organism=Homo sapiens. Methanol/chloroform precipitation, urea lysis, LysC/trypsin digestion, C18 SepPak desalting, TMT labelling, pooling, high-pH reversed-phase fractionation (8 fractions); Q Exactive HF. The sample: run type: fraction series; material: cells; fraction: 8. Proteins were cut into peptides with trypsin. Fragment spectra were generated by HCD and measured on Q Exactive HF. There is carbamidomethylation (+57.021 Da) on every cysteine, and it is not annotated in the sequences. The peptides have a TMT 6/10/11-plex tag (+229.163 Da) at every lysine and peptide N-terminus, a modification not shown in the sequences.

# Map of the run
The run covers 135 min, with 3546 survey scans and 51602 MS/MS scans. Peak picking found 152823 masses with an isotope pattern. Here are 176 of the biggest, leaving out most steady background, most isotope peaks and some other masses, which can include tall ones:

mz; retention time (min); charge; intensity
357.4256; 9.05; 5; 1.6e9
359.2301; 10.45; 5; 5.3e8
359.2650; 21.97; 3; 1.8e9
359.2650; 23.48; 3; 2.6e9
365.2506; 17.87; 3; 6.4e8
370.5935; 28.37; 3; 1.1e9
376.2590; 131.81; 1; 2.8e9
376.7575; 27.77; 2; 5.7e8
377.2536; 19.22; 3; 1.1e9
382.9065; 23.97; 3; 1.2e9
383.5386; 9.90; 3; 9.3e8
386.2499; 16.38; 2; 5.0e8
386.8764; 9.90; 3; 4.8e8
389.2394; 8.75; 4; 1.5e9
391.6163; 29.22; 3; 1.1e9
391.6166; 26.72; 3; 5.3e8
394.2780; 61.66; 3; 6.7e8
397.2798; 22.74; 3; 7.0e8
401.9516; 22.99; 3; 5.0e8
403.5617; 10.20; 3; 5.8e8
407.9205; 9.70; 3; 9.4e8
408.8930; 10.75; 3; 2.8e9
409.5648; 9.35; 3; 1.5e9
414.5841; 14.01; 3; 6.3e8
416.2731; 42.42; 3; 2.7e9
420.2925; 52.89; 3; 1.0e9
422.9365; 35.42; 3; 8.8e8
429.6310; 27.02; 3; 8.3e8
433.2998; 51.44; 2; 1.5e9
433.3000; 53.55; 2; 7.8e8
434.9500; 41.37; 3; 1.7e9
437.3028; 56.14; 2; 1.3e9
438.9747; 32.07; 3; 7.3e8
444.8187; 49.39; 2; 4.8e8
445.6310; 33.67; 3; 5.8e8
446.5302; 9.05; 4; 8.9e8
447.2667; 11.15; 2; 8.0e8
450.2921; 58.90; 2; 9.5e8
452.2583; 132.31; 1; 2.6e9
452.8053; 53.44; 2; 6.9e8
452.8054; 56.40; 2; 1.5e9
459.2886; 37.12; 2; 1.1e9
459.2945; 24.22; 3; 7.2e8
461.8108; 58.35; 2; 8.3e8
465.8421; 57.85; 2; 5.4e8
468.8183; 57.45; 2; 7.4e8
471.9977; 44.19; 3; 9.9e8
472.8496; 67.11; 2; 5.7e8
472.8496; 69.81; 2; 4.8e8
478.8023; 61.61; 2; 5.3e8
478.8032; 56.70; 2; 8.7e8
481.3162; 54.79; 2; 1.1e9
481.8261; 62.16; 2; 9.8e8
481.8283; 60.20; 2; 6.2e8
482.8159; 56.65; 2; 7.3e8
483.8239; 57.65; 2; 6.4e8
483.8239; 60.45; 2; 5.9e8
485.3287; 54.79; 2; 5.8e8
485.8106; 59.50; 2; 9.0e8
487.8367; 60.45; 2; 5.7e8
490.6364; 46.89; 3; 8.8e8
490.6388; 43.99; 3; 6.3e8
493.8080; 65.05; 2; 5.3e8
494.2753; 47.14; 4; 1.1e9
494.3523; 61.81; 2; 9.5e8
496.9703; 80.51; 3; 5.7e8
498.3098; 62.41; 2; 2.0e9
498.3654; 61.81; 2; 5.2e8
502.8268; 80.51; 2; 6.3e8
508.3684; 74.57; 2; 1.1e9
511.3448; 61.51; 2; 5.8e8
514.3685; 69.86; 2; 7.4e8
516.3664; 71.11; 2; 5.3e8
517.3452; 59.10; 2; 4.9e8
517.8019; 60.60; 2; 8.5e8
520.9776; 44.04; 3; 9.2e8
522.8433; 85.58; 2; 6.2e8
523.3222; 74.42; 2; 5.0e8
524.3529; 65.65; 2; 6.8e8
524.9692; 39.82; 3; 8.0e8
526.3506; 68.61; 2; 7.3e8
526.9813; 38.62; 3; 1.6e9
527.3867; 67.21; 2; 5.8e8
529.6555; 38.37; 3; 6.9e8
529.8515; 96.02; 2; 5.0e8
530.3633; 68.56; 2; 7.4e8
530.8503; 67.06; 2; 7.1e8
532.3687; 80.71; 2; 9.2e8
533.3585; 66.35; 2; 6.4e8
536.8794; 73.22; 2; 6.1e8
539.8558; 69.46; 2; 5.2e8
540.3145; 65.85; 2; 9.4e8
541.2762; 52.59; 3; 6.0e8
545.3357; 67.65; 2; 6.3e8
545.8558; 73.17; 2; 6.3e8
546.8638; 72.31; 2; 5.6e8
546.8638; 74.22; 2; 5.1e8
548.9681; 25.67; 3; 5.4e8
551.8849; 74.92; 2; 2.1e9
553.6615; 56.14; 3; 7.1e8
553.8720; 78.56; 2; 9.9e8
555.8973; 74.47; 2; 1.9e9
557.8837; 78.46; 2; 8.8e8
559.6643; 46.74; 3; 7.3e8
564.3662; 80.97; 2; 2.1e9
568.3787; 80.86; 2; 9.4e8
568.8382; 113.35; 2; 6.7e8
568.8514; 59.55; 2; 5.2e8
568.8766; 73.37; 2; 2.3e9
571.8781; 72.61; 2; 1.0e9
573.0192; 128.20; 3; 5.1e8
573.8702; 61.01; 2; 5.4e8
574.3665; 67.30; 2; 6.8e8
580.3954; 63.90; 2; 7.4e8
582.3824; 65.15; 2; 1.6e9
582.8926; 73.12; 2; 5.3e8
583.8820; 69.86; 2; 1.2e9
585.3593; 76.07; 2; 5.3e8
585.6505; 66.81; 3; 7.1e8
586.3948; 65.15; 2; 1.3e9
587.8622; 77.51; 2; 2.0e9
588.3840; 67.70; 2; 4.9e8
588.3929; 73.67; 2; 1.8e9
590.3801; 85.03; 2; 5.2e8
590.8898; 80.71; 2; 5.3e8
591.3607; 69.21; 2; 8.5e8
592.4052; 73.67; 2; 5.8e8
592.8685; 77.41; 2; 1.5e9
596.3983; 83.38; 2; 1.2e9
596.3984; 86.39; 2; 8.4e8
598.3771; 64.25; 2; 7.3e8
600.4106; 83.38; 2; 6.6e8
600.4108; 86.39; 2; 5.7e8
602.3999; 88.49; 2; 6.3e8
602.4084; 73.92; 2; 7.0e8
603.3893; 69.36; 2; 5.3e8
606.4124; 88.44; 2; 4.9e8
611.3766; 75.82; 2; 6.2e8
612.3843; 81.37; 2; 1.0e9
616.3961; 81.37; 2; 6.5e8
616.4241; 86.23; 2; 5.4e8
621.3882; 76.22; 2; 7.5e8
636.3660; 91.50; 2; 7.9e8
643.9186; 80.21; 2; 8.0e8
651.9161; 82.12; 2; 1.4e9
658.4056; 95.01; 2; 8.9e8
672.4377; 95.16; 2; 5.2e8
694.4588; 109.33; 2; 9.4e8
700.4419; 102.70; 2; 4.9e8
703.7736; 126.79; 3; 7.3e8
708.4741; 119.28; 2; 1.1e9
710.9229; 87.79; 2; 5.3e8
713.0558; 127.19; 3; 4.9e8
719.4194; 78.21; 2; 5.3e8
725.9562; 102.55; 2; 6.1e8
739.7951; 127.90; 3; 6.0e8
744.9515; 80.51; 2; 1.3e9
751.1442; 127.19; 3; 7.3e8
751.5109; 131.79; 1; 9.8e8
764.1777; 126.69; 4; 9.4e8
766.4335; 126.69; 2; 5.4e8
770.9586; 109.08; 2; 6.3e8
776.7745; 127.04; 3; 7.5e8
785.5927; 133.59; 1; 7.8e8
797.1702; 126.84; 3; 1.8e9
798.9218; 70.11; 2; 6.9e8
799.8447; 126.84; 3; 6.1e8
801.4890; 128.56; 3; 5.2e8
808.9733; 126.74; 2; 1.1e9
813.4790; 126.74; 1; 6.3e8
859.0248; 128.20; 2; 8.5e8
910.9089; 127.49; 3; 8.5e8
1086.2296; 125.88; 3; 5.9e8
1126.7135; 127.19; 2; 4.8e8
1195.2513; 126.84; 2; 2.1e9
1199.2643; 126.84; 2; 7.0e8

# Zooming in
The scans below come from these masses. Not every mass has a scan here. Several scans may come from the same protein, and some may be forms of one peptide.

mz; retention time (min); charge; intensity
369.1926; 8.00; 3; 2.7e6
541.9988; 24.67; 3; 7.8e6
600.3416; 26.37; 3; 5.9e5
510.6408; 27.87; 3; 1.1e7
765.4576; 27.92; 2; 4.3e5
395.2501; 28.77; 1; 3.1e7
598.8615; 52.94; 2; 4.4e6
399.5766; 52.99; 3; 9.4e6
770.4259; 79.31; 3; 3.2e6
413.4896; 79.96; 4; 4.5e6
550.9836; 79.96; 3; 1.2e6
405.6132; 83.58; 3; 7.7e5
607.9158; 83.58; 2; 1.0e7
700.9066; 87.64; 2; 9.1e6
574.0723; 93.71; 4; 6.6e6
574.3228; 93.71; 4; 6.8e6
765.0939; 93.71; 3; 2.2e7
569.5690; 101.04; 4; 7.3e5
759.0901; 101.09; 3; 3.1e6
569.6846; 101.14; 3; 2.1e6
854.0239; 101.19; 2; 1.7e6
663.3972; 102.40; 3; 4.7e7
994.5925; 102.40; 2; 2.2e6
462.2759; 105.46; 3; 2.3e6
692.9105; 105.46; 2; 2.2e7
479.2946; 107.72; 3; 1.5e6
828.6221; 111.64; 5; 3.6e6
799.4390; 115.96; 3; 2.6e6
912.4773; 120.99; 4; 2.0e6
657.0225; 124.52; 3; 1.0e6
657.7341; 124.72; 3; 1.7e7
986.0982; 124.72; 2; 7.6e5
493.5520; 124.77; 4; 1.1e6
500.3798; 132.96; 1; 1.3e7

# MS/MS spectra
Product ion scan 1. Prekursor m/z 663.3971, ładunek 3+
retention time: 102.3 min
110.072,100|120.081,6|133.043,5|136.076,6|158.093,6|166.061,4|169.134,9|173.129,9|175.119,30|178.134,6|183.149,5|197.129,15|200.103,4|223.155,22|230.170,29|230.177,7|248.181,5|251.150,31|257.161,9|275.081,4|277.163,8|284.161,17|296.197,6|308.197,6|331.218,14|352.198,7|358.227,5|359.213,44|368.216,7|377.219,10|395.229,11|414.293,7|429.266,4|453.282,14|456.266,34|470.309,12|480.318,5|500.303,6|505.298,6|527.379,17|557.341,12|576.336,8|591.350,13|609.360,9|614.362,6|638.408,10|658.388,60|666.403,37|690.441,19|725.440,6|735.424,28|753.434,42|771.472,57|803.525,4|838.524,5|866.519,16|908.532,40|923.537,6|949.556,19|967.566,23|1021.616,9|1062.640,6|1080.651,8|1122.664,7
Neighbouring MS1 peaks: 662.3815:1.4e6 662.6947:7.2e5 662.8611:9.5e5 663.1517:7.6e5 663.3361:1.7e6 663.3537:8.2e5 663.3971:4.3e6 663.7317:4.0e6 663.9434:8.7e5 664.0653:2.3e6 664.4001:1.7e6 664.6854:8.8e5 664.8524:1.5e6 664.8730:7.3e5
Peptide: EPPLSLTIHLTSPVVR (prob. 99%)
Source protein: Interleukin enhancer-binding factor 3 (ILF3, Q12906)
Annotation: imm H 110.072, y1-NH3+ 158.093, internal PV-CO 169.134, y1+ 175.119, internal PV 197.129, internal IH-CO 223.155, whole tag 230.170, internal IH 251.150, y2-NH3+ 257.161, internal SPV 284.161, internal PVV 296.197, internal PPL 308.197, a1+ 331.218, internal TIH 352.198, b1+ 359.213, internal PPLS 395.229, y4-NH3+ 453.282, b2+ 456.266, y4+ 470.309, y5+ 557.341, b9++ 609.360, a4+ 638.408, y6+ 658.388, b4+ 666.403, a5+ 725.440, b5-H2O+ 735.424, b5+ 753.434, y7+ 771.472, a6+ 838.524, b6+ 866.519, y8+ 908.532, b7-H2O+ 949.556, b7+ 967.566, y9+ 1021.616, b8-H2O+ 1062.640, b8+ 1080.651, y10+ 1122.664

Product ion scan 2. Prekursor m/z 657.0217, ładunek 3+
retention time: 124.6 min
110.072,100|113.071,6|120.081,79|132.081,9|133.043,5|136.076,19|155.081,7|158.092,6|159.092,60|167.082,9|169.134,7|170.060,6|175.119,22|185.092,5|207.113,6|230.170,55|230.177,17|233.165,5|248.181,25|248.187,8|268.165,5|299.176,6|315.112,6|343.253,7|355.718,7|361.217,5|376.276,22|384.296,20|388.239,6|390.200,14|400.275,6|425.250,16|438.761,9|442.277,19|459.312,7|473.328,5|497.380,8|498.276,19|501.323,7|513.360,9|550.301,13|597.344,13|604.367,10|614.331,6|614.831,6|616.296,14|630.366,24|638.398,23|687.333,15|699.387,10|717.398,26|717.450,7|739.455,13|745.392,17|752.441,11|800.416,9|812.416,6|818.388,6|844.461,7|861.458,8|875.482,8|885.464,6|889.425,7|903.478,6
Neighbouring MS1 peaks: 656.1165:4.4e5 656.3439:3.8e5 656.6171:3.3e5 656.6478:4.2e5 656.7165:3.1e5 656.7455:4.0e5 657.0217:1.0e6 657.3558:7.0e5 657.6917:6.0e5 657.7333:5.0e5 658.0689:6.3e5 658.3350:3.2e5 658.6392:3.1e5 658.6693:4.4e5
Peptide: ASLESWWQNPVPGLR (prob. 99%)
Source protein: 2'-5'-oligoadenylate synthase 3 (OAS3, Q9Y6K5)
Annotation: y1-NH3+ 158.092, imm W 159.092, y1+ 175.119, whole tag 230.170, internal PGL 268.165, b2+ 388.239, y4-NH3+ 425.250, y4+ 442.277, a3+ 473.328, b3+ 501.323, b4+ 630.366, y6+ 638.398, b5-H2O+ 699.387, b5+ 717.398, y7+ 752.441, a6+ 875.482, b6-H2O+ 885.464, b6+ 903.478

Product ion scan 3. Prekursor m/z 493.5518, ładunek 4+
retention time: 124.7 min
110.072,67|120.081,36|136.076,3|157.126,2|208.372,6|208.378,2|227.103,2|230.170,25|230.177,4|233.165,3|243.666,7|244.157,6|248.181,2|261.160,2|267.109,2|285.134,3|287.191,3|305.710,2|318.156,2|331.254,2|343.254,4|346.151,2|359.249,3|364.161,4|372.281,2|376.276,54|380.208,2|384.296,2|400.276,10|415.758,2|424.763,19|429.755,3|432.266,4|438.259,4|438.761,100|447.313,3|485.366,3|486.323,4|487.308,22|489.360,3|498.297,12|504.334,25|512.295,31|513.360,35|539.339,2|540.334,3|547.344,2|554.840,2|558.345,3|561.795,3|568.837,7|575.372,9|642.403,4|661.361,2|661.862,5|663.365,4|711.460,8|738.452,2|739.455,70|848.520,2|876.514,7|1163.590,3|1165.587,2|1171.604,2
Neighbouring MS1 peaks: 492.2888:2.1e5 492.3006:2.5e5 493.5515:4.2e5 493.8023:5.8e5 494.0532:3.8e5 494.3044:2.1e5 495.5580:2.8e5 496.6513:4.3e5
Peptide: GLLPEHFLFLAQK (prob. 99%)
Source protein: Signal transducer and activator of transcription 6 (STAT6, P42226)
Annotation: imm H 110.072, imm F 120.081, internal PE 227.103, whole tag 230.170, internal FL-CO 233.165, y2-NH3++ 244.157, internal FL 261.160, internal EH 267.109, internal HF 285.134, b1+ 287.191, internal PEH-H2O 346.151, y1-NH3+ 359.249, internal PEH 364.161, a2+ 372.281, y1+ 376.276, b2+ 400.276, b6-H2O++ 429.755, b6++ 438.761, a3+ 485.366, y2-H2O+ 486.323, y2-NH3+ 487.308, y2+ 504.334, b7++ 512.295, b3+ 513.360, y3-NH3+ 558.345, b8++ 568.837, y3+ 575.372, a5+ 711.460, b5+ 739.455, a6+ 848.520, b6+ 876.514

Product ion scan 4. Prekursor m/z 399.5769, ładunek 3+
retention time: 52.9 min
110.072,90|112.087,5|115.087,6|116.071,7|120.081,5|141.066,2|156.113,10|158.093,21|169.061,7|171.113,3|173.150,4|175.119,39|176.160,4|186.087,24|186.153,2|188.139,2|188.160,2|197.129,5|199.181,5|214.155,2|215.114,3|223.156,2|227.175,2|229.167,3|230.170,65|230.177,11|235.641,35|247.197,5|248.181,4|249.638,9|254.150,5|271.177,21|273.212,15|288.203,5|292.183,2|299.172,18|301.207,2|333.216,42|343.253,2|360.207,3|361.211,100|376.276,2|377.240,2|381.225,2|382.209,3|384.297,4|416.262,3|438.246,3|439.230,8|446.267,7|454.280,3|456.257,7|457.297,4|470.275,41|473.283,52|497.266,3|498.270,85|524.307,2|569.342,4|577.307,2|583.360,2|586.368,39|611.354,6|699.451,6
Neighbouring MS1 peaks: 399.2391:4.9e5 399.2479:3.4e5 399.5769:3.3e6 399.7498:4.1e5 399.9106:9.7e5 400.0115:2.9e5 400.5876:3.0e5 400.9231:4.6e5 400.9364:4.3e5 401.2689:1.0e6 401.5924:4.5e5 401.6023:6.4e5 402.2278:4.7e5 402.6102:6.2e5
Peptide: MHLLGQLR (prob. 99%)
Source protein: 2'-5'-oligoadenylate synthase 3 (OAS3, Q9Y6K5)
Annotation: imm H 110.072, imm R-NH3 112.087, y1-NH3+ 158.093, internal LG 171.113, y1+ 175.119, internal GQ 186.087, internal LL-CO 199.181, internal LL 227.175, whole tag 230.170, b2++ 249.638, y2-NH3+ 271.177, y2+ 288.203, internal LGQ 299.172, a1+ 333.216, b1+ 361.211, y3+ 416.262, y4-NH3+ 456.257, a2+ 470.275, y4+ 473.283, b2+ 498.270, y5-NH3+ 569.342, a3+ 583.360, y5+ 586.368, b3+ 611.354, y6+ 699.451

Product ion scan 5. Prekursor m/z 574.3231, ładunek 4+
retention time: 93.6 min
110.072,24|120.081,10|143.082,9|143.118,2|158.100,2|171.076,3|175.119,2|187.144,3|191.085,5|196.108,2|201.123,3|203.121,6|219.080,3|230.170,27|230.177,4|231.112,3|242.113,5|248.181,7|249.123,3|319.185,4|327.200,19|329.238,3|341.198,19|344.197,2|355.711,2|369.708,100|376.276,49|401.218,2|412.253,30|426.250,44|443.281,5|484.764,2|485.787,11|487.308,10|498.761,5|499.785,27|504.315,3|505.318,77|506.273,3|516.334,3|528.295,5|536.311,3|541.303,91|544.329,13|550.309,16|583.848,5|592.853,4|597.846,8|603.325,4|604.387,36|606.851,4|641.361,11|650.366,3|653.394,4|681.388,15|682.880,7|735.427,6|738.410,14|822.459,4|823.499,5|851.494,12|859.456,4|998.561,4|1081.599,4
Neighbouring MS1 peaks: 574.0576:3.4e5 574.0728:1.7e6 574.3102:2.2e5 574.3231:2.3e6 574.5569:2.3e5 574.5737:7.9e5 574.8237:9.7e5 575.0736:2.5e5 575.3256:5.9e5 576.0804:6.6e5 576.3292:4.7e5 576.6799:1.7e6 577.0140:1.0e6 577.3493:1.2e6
Peptide: VNTHGIFTISTASMVEK with an M+1 precursor (prob. 99%)
Source protein: Heat shock protein 105 kDa (HSPH1, Q92598)
Annotation: imm H 110.072, imm F 120.081, internal SM-CO 191.085, internal IS 201.123, internal SM 219.080, whole tag 230.170, internal FT-H2O 231.112, internal FT 249.123, b1+ 329.238, b4++ 341.198, b5++ 369.708, y1+ 376.276, b6++ 426.250, b2+ 443.281, y2-H2O+ 487.308, b7++ 499.785, y2+ 505.318, a3+ 516.334, b8-H2O++ 541.303, b3+ 544.329, b8++ 550.309, b9-H2O++ 597.846, y3+ 604.387, b9++ 606.851, b10-H2O++ 641.361, b10++ 650.366, a4+ 653.394, b4+ 681.388, y4+ 735.427, b5+ 738.410, y5+ 822.459, a6+ 823.499, b6+ 851.494, b7+ 998.561, b8-H2O+ 1081.599

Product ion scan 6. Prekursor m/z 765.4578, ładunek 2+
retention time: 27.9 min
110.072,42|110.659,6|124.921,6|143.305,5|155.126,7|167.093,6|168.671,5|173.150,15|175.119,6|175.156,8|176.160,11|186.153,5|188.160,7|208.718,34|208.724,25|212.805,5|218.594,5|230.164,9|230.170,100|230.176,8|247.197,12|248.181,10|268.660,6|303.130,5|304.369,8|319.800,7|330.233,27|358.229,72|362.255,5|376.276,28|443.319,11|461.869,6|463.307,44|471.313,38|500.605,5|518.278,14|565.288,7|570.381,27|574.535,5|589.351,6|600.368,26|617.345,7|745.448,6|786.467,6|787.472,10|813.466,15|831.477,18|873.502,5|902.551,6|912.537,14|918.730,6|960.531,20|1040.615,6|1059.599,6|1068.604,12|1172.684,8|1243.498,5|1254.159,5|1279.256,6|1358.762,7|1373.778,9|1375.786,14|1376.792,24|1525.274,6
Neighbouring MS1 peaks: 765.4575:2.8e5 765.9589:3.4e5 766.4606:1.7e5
Peptide: QLVSSSVHSK (prob. 99%)
Source protein: Cdc42 effector protein 4 (CDC42EP4, Q9H3Q1)
Annotation: imm H 110.072, whole tag 230.170, a1+ 330.233, b1+ 358.229, y1+ 376.276, a2+ 443.319, y2+ 463.307, b2+ 471.313, b3+ 570.381, y3+ 600.368, y5+ 786.467, b6-H2O+ 813.466, b6+ 831.477, y6+ 873.502, b7-H2O+ 912.537, y7+ 960.531, y8+ 1059.599, y9+ 1172.684

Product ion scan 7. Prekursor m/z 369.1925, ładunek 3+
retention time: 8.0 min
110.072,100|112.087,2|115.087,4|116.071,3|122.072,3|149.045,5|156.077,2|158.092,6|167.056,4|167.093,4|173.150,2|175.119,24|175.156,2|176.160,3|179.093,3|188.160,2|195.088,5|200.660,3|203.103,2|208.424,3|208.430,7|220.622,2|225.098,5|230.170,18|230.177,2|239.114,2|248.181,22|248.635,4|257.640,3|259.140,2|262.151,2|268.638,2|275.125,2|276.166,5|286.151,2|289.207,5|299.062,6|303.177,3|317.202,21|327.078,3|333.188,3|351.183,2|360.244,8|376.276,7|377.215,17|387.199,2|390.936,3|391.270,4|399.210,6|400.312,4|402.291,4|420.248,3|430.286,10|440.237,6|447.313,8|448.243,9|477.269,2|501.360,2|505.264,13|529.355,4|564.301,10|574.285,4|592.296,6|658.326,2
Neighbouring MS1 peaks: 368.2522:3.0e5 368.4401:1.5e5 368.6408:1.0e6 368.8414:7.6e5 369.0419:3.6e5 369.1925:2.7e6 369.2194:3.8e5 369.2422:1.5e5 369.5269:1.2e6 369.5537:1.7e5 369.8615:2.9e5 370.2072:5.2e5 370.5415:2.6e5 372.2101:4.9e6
Peptide: SMGSHTTR (prob. 99%)
Source protein: Cdc42 effector protein 4 (CDC42EP4, Q9H3Q1)
Annotation: imm H 110.072, imm R-NH3 112.087, y1-NH3+ 158.092, y1+ 175.119, internal TT 203.103, internal SH 225.098, whole tag 230.170, internal HT 239.114, y4-H2O++ 248.635, y4++ 257.640, y2-NH3+ 259.140, y2+ 276.166, a1+ 289.207, b1+ 317.202, y3+ 377.215, a2+ 420.248, b2+ 448.243, a3+ 477.269, b3+ 505.264, a4+ 564.301, b4-H2O+ 574.285, b4+ 592.296, y6+ 658.326

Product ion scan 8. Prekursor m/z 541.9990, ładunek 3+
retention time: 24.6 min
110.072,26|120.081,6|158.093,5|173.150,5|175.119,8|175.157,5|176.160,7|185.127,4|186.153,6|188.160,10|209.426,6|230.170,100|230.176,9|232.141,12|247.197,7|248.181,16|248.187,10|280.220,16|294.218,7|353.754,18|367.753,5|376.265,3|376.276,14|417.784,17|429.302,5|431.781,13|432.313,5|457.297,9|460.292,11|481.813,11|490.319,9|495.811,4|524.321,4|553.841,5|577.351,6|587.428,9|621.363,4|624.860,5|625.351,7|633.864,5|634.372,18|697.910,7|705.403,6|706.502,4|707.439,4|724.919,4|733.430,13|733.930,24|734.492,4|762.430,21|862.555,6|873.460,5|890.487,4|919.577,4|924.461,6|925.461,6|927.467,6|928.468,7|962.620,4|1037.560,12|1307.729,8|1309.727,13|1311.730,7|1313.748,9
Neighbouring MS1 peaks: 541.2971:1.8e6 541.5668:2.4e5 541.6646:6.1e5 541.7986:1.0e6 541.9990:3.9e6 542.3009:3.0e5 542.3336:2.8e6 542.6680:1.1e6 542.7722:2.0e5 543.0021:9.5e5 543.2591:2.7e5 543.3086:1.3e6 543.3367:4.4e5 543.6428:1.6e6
Peptide: KFQGAGSNK (prob. 99%)
Source protein: Interleukin enhancer-binding factor 3 (ILF3, Q12906)
Annotation: imm F 120.081, whole tag 230.170, b1++ 294.218, b2++ 367.753, y1+ 376.276, b3++ 431.781, b4++ 460.292, y2+ 490.319, b5++ 495.811, b6++ 524.321, y3+ 577.351, b1+ 587.428, b8++ 624.860, y4+ 634.372, y5+ 705.403, a2+ 706.502, b2+ 734.492, y6+ 762.430, b3+ 862.555, y7-NH3+ 873.460, y7+ 890.487, b4+ 919.577, y8+ 1037.560

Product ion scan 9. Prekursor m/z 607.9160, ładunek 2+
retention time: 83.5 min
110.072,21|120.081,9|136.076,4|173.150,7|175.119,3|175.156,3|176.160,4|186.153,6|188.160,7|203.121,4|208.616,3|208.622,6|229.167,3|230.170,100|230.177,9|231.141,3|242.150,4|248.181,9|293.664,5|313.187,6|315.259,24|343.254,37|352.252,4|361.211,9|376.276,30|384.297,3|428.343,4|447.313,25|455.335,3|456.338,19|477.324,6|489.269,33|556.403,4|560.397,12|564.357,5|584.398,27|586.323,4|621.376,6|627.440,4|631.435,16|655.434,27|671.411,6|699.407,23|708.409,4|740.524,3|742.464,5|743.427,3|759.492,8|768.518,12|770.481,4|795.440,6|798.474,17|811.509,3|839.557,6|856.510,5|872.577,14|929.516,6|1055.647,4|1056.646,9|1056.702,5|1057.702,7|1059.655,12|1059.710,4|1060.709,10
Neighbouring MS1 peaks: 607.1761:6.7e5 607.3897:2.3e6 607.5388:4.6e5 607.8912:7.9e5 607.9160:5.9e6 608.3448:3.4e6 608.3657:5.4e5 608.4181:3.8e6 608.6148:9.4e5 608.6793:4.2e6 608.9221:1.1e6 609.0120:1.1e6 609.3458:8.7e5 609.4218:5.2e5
Peptide: LLQAIAK (prob. 99%)
Source protein: Solute carrier family 12 member 4 (SLC12A4, Q9UP95) (or a close relative)
Annotation: whole tag 230.170, internal LQA 313.187, a1+ 315.259, b1+ 343.254, y1+ 376.276, a2+ 428.343, y2+ 447.313, b2+ 456.338, a3+ 556.403, y3+ 560.397, b3+ 584.398, a4+ 627.440, y4+ 631.435, b4+ 655.434, a5+ 740.524, y5-NH3+ 742.464, y5+ 759.492, b5+ 768.518, b6+ 839.557, y6+ 872.577

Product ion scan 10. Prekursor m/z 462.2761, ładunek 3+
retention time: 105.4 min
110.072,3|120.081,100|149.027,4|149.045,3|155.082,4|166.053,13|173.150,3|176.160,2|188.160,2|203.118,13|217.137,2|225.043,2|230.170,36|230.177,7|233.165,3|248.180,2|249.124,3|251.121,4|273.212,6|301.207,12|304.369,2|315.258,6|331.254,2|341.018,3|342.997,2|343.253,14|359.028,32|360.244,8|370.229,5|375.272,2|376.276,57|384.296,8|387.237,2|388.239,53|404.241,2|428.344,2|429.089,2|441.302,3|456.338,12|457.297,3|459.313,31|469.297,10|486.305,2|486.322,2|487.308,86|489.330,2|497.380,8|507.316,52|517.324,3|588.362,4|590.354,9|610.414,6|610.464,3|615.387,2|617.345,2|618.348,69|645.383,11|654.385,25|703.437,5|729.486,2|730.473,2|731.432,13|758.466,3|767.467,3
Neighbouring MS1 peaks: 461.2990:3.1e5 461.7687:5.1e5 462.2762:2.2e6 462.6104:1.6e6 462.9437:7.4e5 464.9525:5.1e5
Peptide: ASVMLFMK (prob. 99%)
Source protein: Glutaredoxin-3 (GLRX3, O76003)
Annotation: imm F 120.081, whole tag 230.170, a1+ 273.212, b1+ 301.207, a2+ 360.244, b2-H2O+ 370.229, y1+ 376.276, b2+ 388.239, a3+ 459.313, b3-H2O+ 469.297, b3+ 487.308, y2+ 507.316, a4+ 590.354, b4+ 618.348, y3+ 654.385, a5+ 703.437, b5+ 731.432, y4+ 767.467

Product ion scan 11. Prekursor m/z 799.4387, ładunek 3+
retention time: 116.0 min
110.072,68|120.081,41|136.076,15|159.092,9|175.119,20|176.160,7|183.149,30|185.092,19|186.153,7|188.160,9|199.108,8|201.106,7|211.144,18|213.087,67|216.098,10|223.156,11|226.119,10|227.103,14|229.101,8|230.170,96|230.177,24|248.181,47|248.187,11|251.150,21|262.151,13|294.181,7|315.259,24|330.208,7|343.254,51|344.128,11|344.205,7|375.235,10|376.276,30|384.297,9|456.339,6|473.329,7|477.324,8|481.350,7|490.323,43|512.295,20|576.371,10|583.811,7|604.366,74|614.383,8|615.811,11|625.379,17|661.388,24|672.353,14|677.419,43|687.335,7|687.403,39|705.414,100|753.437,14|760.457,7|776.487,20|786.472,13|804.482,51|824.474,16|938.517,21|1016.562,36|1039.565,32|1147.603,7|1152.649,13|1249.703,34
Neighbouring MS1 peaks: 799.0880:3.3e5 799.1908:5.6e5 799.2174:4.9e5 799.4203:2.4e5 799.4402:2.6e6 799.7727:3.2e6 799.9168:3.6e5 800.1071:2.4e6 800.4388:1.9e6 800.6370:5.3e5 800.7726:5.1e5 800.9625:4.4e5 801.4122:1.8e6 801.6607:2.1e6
Peptide: IFNTVPDMPLTNAQLHLSR (prob. 99%)
Source protein: Rho GTPase-activating protein 26 (ARHGAP26, Q9UNA1)
Annotation: imm H 110.072, imm F 120.081, y1+ 175.119, internal PL-CO 183.149, internal PD-CO 185.092, internal MP-CO 201.106, internal PL 211.144, internal PD 213.087, internal NT 216.098, internal LH-CO 223.156, internal MP 229.101, whole tag 230.170, internal LH 251.150, y2+ 262.151, a1+ 315.259, b1+ 343.254, internal PDM 344.128, y3+ 375.235, b2+ 490.323, y4+ 512.295, a3+ 576.371, b3+ 604.366, y5+ 625.379, a4+ 677.419, b4-H2O+ 687.403, b4+ 705.414, y6+ 753.437, a5+ 776.487, b5-H2O+ 786.472, b5+ 804.482, y7+ 824.474, y8+ 938.517, b7+ 1016.562, y9+ 1039.565, b8+ 1147.603, y10+ 1152.649, y11+ 1249.703

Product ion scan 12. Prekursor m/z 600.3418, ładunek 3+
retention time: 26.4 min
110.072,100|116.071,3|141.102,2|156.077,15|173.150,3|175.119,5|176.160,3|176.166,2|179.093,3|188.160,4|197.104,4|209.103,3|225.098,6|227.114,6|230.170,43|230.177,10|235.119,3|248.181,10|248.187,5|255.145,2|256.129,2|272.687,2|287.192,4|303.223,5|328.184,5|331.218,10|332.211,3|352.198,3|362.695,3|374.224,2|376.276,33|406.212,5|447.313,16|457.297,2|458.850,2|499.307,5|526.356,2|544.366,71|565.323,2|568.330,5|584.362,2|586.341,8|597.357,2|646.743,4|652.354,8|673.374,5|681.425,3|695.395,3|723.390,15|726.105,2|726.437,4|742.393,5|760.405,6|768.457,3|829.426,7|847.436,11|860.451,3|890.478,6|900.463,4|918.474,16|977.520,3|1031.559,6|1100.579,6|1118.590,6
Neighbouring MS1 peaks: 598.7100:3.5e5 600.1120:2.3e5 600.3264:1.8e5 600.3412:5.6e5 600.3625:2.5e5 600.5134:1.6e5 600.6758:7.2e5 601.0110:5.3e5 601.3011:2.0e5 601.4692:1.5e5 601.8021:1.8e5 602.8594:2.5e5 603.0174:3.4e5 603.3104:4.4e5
Peptide: TPASSSSALSHPAK (prob. 99%)
Source protein: Ubinuclein-1 (UBN1, Q9NPG3)
Annotation: imm H 110.072, internal SH-CO 197.104, internal SH 225.098, whole tag 230.170, internal HP 235.119, internal PAS 256.129, y3++ 272.687, a1+ 303.223, b1+ 331.218, y1+ 376.276, y2+ 447.313, b3+ 499.307, y3-H2O+ 526.356, y3+ 544.366, b4-H2O+ 568.330, b4+ 586.341, b5+ 673.374, y4+ 681.425, b6-H2O+ 742.393, b6+ 760.405, y5+ 768.457, b7-H2O+ 829.426, b7+ 847.436, a8+ 890.478, b8-H2O+ 900.463, b8+ 918.474, b9+ 1031.559, b10-H2O+ 1100.579, b10+ 1118.590

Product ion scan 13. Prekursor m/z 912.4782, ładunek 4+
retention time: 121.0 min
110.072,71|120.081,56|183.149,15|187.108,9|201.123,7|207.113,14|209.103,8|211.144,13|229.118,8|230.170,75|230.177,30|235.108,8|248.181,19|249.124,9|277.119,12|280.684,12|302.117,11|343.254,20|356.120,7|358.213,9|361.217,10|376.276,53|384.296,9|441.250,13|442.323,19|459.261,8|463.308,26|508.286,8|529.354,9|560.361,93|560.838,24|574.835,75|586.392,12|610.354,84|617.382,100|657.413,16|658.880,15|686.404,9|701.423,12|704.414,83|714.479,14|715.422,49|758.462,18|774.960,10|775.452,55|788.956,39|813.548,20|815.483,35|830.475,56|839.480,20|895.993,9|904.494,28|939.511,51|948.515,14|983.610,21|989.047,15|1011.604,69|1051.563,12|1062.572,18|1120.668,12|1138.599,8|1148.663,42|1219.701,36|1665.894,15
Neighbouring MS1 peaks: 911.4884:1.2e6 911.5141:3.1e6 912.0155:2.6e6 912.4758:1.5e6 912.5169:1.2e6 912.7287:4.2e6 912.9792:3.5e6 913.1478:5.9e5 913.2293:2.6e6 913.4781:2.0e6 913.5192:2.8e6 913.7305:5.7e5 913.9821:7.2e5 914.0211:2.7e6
Peptide: LVSQTGPVHAPIFTMSVEVDGNSFEASGPSK (prob. 99%)
Source protein: Interleukin enhancer-binding factor 3 (ILF3, Q12906)
Annotation: imm H 110.072, imm F 120.081, internal PI-CO 183.149, internal VS 187.108, internal VE-CO 201.123, internal SF-CO 207.113, internal HA 209.103, internal PI 211.144, internal VE 229.118, whole tag 230.170, internal SF 235.108, internal FT 249.124, internal FE 277.119, y3++ 280.684, b1+ 343.254, internal PIF 358.213, y1+ 376.276, b2+ 442.323, internal PIFT 459.261, y2+ 463.308, b3+ 529.354, y3+ 560.361, b9++ 574.835, b10++ 610.354, y4+ 617.382, b4+ 657.413, b11++ 658.880, y5-H2O+ 686.404, y5+ 704.414, b12++ 715.422, b5+ 758.462, y6+ 775.452, b13++ 788.956, b6+ 815.483, b14-H2O++ 830.475, b14++ 839.480, b15-H2O++ 895.993, y7+ 904.494, b16-H2O++ 939.511, b16++ 948.515, a8+ 983.610, b17-H2O++ 989.047, b8+ 1011.604, y8+ 1051.563, b18++ 1062.572, a9+ 1120.668, y9+ 1138.599, b9+ 1148.663, b10+ 1219.701

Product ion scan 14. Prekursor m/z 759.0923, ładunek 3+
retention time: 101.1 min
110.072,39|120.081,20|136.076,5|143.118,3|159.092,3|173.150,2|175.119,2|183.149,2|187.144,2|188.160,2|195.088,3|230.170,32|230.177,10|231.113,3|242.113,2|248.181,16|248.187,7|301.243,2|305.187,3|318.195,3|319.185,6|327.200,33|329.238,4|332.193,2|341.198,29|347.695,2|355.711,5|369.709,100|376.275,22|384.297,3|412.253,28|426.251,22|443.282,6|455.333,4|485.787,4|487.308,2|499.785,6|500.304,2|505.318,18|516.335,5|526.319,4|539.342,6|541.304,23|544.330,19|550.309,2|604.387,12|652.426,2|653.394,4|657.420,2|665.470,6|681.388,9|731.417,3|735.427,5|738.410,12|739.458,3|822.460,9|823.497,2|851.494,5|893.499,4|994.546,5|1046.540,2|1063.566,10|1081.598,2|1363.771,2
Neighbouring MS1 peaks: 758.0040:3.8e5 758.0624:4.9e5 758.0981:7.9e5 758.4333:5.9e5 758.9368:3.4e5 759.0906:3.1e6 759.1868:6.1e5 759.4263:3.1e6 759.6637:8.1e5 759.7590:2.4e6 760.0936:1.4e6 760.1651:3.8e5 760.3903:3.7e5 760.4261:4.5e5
Peptide: VNTHGIFTIS[-18.0106]TASMVEK (prob. 85%)
Source protein: Heat shock protein 105 kDa (HSPH1, Q92598)
Annotation: imm H 110.072, imm F 120.081, internal HG 195.088, whole tag 230.170, internal S[-18.0106]TA 242.113, a1+ 301.243, b1+ 329.238, b4-H2O++ 332.193, b4++ 341.198, b5++ 369.709, y1+ 376.275, b6++ 426.251, b2+ 443.282, y2-H2O+ 487.308, b7++ 499.785, y2+ 505.318, a3+ 516.335, b3-H2O+ 526.319, b8-H2O++ 541.304, b3+ 544.330, b8++ 550.309, y3+ 604.387, a4+ 653.394, b4+ 681.388, y4+ 735.427, b5+ 738.410, y5+ 822.460, a6+ 823.497, b6+ 851.494, y6+ 893.499, y7+ 994.546, y8-NH3+ 1046.540, y8+ 1063.566, b8-H2O+ 1081.598

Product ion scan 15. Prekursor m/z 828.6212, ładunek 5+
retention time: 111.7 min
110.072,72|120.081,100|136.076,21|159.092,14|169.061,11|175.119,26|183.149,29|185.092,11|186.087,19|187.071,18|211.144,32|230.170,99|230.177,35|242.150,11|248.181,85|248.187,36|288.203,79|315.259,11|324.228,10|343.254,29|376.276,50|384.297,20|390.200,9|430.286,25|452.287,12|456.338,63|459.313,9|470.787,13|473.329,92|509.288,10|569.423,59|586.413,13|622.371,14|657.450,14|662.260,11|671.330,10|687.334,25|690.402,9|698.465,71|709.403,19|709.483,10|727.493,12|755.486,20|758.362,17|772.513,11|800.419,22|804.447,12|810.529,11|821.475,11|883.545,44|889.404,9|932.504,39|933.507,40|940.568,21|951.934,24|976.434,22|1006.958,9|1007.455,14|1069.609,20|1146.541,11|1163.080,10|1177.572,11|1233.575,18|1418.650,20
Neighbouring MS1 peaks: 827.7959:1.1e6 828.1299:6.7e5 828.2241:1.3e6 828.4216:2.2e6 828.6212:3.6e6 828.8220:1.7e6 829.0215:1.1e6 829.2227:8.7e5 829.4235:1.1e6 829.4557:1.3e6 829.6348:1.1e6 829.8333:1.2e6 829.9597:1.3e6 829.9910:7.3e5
Peptide: LLLEGQGESGGGSLGAQPLLQPSHYGQSGISMSHMDLR with an M+2 precursor (prob. 95%)
Source protein: Signal transducer and activator of transcription 6 (STAT6, P42226)
Annotation: imm H 110.072, imm Y 136.076, internal EG-H2O 169.061, y1+ 175.119, internal PL-CO 183.149, internal PS 185.092, internal GQ 186.087, internal EG 187.071, internal PL 211.144, whole tag 230.170, internal LQ 242.150, y2+ 288.203, a1+ 315.259, internal PLL 324.228, b1+ 343.254, internal QPLL 452.287, b2+ 456.338, b3+ 569.423, y5+ 671.330, b4+ 698.465, a5+ 727.493, b5+ 755.486, y6+ 758.362, b6+ 883.545, y7+ 889.404, b7+ 940.568, y17++ 951.934, y8+ 976.434, y18-H2O++ 1006.958, y18-NH3++ 1007.455, b8+ 1069.609, y10+ 1146.541, y21++ 1177.572, y11+ 1233.575, y13+ 1418.650

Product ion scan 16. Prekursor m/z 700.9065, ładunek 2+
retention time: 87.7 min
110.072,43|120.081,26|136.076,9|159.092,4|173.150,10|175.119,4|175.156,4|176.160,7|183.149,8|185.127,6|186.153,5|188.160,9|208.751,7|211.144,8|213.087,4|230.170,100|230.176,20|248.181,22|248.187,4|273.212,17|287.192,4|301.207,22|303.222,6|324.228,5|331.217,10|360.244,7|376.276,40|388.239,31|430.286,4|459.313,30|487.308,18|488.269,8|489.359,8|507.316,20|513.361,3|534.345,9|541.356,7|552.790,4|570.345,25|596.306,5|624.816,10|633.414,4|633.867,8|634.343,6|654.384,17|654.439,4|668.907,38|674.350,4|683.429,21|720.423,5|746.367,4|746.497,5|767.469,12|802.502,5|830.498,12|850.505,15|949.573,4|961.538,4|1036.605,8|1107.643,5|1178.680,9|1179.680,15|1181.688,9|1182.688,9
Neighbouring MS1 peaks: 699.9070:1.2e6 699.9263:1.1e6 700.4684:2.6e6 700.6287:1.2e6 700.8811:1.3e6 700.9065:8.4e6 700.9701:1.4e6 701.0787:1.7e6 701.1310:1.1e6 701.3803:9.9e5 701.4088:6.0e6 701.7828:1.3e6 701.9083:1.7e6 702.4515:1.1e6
Against scan 10, the neutral mass is about 15.99 Da heavier. Shared peaks include that scan's b1+, b2+, b3+, y1+, y2+, y3+ and y4+. Moved by the same mass: scan 10's b4+ to 634.343.
Peptide: ASVM[+15.9949]LFMK (prob. 99%)
Source protein: Glutaredoxin-3 (GLRX3, O76003)
Annotation: imm F 120.081, whole tag 230.170, a1+ 273.212, b1+ 301.207, a2+ 360.244, y1+ 376.276, b2+ 388.239, a3+ 459.313, b3+ 487.308, y2+ 507.316, b4-CH4SO+ 570.345, b4+ 634.343, y3+ 654.384, parent-CH4SO++ 668.907, b5-CH4SO+ 683.429, y4+ 767.469, b6-CH4SO+ 830.498, y5-CH4SO+ 850.505, y6-CH4SO+ 949.573, b7-CH4SO+ 961.538, y7-CH4SO+ 1036.605

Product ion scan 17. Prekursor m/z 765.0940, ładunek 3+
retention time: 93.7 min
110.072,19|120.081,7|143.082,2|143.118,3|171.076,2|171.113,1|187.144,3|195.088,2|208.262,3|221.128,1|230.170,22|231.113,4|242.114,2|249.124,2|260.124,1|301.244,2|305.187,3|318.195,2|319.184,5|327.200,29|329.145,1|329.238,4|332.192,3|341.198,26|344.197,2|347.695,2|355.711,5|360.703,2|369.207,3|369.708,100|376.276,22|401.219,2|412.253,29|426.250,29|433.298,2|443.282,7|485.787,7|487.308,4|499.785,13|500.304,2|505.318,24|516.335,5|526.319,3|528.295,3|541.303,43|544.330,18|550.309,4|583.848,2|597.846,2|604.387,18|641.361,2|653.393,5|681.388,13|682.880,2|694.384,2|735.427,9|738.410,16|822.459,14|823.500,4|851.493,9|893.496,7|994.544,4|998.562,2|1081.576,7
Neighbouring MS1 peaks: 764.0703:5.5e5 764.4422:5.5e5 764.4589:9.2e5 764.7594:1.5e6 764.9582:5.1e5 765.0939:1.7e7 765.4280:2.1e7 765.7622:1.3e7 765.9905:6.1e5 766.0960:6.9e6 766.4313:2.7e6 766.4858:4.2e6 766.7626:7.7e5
Compared with scan 14, the neutral mass is about 18.01 Da heavier. The peaks in common include that scan's b8++, y1+, y2+, y3+, y4+, y5+, y6+ and y7+. Moved by the same mass: that scan's y8+ to 1081.576.
Peptide: VNTHGIFTISTASMVEK (prob. 99%)
Source protein: Heat shock protein 105 kDa (HSPH1, Q92598)
Annotation: imm H 110.072, imm F 120.081, internal GI-CO 143.118, internal GI 171.113, internal HG 195.088, internal FT-CO 221.128, whole tag 230.170, internal FT-H2O 231.113, internal STA-H2O 242.114, internal FT 249.124, internal STA 260.124, a1+ 301.244, b1+ 329.238, b4-H2O++ 332.192, b4++ 341.198, b5-H2O++ 360.703, b5++ 369.708, y1+ 376.276, b6++ 426.250, b2+ 443.282, y2-H2O+ 487.308, b7++ 499.785, y2+ 505.318, a3+ 516.335, b3-H2O+ 526.319, b8-H2O++ 541.303, b3+ 544.330, b8++ 550.309, b9-H2O++ 597.846, y3+ 604.387, b10-H2O++ 641.361, a4+ 653.393, b4+ 681.388, y4+ 735.427, b5+ 738.410, y5+ 822.459, a6+ 823.500, b6+ 851.493, y6+ 893.496, y7+ 994.544, b7+ 998.562, y8+ 1081.576

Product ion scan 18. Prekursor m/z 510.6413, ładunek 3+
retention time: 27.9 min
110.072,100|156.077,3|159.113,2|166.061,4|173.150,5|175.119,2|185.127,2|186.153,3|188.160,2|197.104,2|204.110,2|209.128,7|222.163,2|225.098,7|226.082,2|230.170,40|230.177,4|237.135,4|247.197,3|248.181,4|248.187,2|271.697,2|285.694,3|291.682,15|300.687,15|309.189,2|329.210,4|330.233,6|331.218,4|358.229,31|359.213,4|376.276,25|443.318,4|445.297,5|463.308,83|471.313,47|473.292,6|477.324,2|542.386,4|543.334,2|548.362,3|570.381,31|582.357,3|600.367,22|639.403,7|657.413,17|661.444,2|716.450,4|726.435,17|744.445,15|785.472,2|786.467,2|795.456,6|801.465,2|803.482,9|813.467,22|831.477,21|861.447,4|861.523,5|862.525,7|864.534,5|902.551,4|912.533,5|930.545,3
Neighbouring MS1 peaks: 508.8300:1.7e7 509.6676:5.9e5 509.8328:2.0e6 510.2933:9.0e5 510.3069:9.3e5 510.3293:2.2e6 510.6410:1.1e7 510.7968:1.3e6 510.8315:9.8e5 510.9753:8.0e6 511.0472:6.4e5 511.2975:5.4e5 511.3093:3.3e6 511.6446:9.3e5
Same neutral mass as scan 6, in a different charge state and at about the same time. Recurring here: that scan's b1+, b2+, b3+, b6+, y1+, y2+, y3+ and y5+.
Peptide: QLVSSSVHSK (prob. 99%)
Source protein: Cdc42 effector protein 4 (CDC42EP4, Q9H3Q1)
Annotation: imm H 110.072, internal HS-CO 197.104, internal HS 225.098, whole tag 230.170, internal VH 237.135, y3-H2O++ 291.682, y3++ 300.687, a1+ 330.233, b1+ 358.229, y1+ 376.276, a2+ 443.318, y2-H2O+ 445.297, y2+ 463.308, b2+ 471.313, a3+ 542.386, b3+ 570.381, y3-H2O+ 582.357, y3+ 600.367, b4-H2O+ 639.403, b4+ 657.413, a5+ 716.450, b5-H2O+ 726.435, b5+ 744.445, y5+ 786.467, a6+ 803.482, b6-H2O+ 813.467, b6+ 831.477, a7+ 902.551, b7-H2O+ 912.533, b7+ 930.545

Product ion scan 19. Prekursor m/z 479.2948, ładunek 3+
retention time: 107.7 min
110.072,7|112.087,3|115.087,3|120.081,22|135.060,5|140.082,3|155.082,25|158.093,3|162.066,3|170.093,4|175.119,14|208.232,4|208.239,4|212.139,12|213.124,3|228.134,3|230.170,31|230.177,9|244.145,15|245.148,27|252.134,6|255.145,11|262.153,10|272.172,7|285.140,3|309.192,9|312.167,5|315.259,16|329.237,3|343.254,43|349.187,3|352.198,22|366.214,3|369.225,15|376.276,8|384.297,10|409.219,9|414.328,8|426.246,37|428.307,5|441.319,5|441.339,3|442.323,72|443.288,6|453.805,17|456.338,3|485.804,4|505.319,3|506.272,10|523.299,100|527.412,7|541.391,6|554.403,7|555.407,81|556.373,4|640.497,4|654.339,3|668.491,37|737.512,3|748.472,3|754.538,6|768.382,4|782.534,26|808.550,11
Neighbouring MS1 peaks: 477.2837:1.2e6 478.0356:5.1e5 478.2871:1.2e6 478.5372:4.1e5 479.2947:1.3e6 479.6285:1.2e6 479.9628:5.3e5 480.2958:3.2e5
Peptide: LVLLNMPGPPR (prob. 99%)
Source protein: Solute carrier family 12 member 4 (SLC12A4, Q9UP95) (or a close relative)
Annotation: imm R-NH3 112.087, internal PG 155.082, y1-NH3+ 158.093, y1+ 175.119, internal LN 228.134, whole tag 230.170, internal PGP 252.134, y2-NH3+ 255.145, y5++ 262.153, y2+ 272.172, a1+ 315.259, b1+ 343.254, internal PGPP 349.187, y3-NH3+ 352.198, y3+ 369.225, y4-NH3+ 409.219, a2+ 414.328, y4+ 426.246, b2+ 442.323, y5-NH3+ 506.272, y5+ 523.299, a3+ 527.412, b3+ 555.407, a4+ 640.497, y6+ 654.339, b4+ 668.491, a5+ 754.538, y7+ 768.382, b5+ 782.534

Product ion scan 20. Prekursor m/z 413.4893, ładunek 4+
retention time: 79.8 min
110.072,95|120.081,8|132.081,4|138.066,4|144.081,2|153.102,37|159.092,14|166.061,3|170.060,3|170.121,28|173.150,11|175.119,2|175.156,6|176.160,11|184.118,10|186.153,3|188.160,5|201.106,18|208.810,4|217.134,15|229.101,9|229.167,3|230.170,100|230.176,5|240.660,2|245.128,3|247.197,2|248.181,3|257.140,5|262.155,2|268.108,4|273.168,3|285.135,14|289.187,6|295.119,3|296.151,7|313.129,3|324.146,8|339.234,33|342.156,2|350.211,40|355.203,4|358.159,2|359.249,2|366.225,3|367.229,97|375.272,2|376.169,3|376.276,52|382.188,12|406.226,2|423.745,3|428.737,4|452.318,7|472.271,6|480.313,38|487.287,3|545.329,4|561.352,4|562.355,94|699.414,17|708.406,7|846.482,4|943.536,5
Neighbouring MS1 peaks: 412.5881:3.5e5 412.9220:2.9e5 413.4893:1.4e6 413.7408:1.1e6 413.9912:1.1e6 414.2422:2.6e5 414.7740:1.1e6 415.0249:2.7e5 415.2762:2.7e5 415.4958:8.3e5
Peptide: HLPMPFHWK (prob. 99%)
Source protein: Signal transducer and activator of transcription 6 (STAT6, P42226)
Annotation: imm H 110.072, imm F 120.081, imm W 159.092, b1++ 184.118, internal PM-CO 201.106, internal PF-CO 217.134, internal PM 229.101, whole tag 230.170, b2++ 240.660, internal PF 245.128, internal FH-CO 257.140, y2-NH3++ 273.168, internal FH 285.135, b3++ 289.187, internal HW-CO 296.151, internal HW 324.146, a1+ 339.234, y3++ 350.211, y1-NH3+ 359.249, b1+ 367.229, internal MPF 376.169, y1+ 376.276, internal PFH 382.188, y4++ 423.745, a2+ 452.318, y5++ 472.271, b2+ 480.313, y2-NH3+ 545.329, y2+ 562.355, y3+ 699.414, b4+ 708.406, y4+ 846.482, y5+ 943.536

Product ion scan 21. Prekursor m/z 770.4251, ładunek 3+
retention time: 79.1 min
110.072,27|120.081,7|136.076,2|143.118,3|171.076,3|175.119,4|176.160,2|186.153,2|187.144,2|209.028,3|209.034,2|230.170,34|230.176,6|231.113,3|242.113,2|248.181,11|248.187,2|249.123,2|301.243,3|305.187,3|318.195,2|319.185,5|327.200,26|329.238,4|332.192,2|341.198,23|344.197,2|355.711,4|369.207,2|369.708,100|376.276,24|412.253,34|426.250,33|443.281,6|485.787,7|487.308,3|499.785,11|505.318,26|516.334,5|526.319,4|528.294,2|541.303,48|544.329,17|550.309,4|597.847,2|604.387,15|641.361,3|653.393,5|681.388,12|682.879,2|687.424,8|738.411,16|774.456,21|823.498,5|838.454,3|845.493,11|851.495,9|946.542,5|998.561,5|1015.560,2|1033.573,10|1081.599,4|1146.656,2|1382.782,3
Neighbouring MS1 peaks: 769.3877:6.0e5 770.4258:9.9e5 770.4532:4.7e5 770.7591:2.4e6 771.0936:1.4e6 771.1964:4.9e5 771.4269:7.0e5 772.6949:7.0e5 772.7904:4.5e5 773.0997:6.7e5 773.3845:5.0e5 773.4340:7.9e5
Against scan 17, this peptide measures about 15.99 Da heavier. Recurring here: scan 17's b6+, b6++, b7+, b7++, b8++, y1+, y2+ and y3+. Shifted by that mass: scan 17's y5+ to 838.454.
Peptide: VNTHGIFTISTASM[+15.9949]VEK (prob. 99%)
Source protein: Heat shock protein 105 kDa (HSPH1, Q92598)
Annotation: imm H 110.072, imm F 120.081, whole tag 230.170, internal FT-H2O 231.113, internal FT 249.123, a1+ 301.243, b1+ 329.238, b4-H2O++ 332.192, b4++ 341.198, b5++ 369.708, y1+ 376.276, b6++ 426.250, b2+ 443.281, y2-H2O+ 487.308, b7++ 499.785, y2+ 505.318, a3+ 516.334, b3-H2O+ 526.319, b8-H2O++ 541.303, b3+ 544.329, b8++ 550.309, b9-H2O++ 597.847, y3+ 604.387, b10-H2O++ 641.361, a4+ 653.393, b4+ 681.388, y4-CH4SO+ 687.424, b5+ 738.411, y5-CH4SO+ 774.456, a6+ 823.498, y5+ 838.454, y6-CH4SO+ 845.493, b6+ 851.495, y7-CH4SO+ 946.542, b7+ 998.561, y8-CH4SO+ 1033.573, b8-H2O+ 1081.599, y9-CH4SO+ 1146.656

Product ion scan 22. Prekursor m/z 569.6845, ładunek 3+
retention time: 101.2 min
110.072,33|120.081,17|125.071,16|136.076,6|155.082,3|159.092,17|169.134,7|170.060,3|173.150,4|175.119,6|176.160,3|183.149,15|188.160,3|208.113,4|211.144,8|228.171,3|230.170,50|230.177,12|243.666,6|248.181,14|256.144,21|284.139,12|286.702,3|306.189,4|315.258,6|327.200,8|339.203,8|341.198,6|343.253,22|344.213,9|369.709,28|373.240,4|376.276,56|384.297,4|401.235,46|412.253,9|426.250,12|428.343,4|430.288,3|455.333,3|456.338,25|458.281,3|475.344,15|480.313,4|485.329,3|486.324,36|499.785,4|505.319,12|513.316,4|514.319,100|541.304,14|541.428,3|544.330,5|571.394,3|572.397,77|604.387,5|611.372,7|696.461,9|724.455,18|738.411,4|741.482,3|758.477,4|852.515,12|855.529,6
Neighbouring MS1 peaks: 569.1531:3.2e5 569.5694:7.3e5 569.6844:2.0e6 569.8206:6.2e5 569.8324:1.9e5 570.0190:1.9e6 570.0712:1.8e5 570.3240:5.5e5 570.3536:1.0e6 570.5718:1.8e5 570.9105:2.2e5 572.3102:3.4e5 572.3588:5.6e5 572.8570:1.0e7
Peptide: NGIPIQPWPVK (prob. 99%)
Source protein: 2'-5'-oligoadenylate synthase 3 (OAS3, Q9Y6K5)
Annotation: imm W 159.092, internal IP-CO 183.149, internal IP 211.144, whole tag 230.170, internal PW-CO 256.144, internal PW 284.139, y3++ 286.702, internal PIQ 339.203, b1+ 344.213, a2+ 373.240, y1+ 376.276, b2+ 401.235, y2+ 475.344, a3+ 486.324, b3+ 514.319, y3+ 572.397, b4+ 611.372, a5+ 696.461, b5+ 724.455, y4+ 758.477, b6+ 852.515, y5+ 855.529

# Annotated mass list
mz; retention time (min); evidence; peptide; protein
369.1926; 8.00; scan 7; SMGSHTTR; CDC42EP4
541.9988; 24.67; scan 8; KFQGAGSNK; ILF3
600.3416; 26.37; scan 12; TPASSSSALSHPAK; UBN1
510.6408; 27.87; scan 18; QLVSSSVHSK; CDC42EP4
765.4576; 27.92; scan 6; QLVSSSVHSK; CDC42EP4
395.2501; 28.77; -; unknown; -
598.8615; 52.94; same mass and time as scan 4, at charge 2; MHLLGQLR; OAS3
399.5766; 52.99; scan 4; MHLLGQLR; OAS3
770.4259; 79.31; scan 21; VNTHGIFTISTASM[+15.9949]VEK; HSPH1
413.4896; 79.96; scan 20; HLPMPFHWK; STAT6
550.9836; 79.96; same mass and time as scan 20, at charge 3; HLPMPFHWK; STAT6
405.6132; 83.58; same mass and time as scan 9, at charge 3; LLQAIAK; SLC12A4 (or a close relative)
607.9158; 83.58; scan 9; LLQAIAK; SLC12A4 (or a close relative)
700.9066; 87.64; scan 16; ASVM[+15.9949]LFMK; GLRX3
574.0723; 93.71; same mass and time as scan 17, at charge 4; VNTHGIFTISTASMVEK; HSPH1
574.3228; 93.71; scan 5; VNTHGIFTISTASMVEK with an M+1 precursor; HSPH1
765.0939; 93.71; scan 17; VNTHGIFTISTASMVEK; HSPH1
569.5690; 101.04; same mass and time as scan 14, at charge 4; VNTHGIFTIS[-18.0106]TASMVEK; HSPH1
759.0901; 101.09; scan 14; VNTHGIFTIS[-18.0106]TASMVEK; HSPH1
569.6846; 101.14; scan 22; NGIPIQPWPVK; OAS3
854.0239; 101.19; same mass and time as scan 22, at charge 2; NGIPIQPWPVK; OAS3
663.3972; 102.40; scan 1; EPPLSLTIHLTSPVVR; ILF3
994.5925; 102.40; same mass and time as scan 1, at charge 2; EPPLSLTIHLTSPVVR; ILF3
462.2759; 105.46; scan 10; ASVMLFMK; GLRX3
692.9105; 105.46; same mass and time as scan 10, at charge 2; ASVMLFMK; GLRX3
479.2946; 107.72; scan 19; LVLLNMPGPPR; SLC12A4 (or a close relative)
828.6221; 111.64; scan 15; LLLEGQGESGGGSLGAQPLLQPSHYGQSGISMSHMDLR with an M+2 precursor; STAT6
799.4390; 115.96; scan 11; IFNTVPDMPLTNAQLHLSR; ARHGAP26
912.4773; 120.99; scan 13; LVSQTGPVHAPIFTMSVEVDGNSFEASGPSK; ILF3
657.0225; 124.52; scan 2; ASLESWWQNPVPGLR; OAS3
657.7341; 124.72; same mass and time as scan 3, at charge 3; GLLPEHFLFLAQK; STAT6
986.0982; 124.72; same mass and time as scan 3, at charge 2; GLLPEHFLFLAQK; STAT6
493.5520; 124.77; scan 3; GLLPEHFLFLAQK; STAT6
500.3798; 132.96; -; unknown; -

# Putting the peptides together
- Scans 1, 8 and 13: 3 peptides of Interleukin enhancer-binding factor 3 (ILF3, Q12906). These scans cover residues 162-177, 420-450 and 565-573 of its 894 residues.
- Scans 2, 4 and 22: 3 peptides of 2'-5'-oligoadenylate synthase 3 (OAS3, Q9Y6K5). These scans cover residues 103-117, 685-692 and 1074-1084 of its 1087 residues.
- Scans 3, 15 and 20: 3 peptides of Signal transducer and activator of transcription 6 (STAT6, P42226). These scans cover residues 116-124, 468-480 and 805-842 of its 847 residues.
- Scans 6, 7 and 18: 2 peptides of Cdc42 effector protein 4 (CDC42EP4, Q9H3Q1). These scans cover residues 6-15 and 298-305 of its 356 residues.
- Scans 9 and 19: 2 peptides of Solute carrier family 12 member 4 (SLC12A4, Q9UP95). These scans cover residues 529-535 and 1038-1048 of its 1085 residues. Each could also come from a close relative.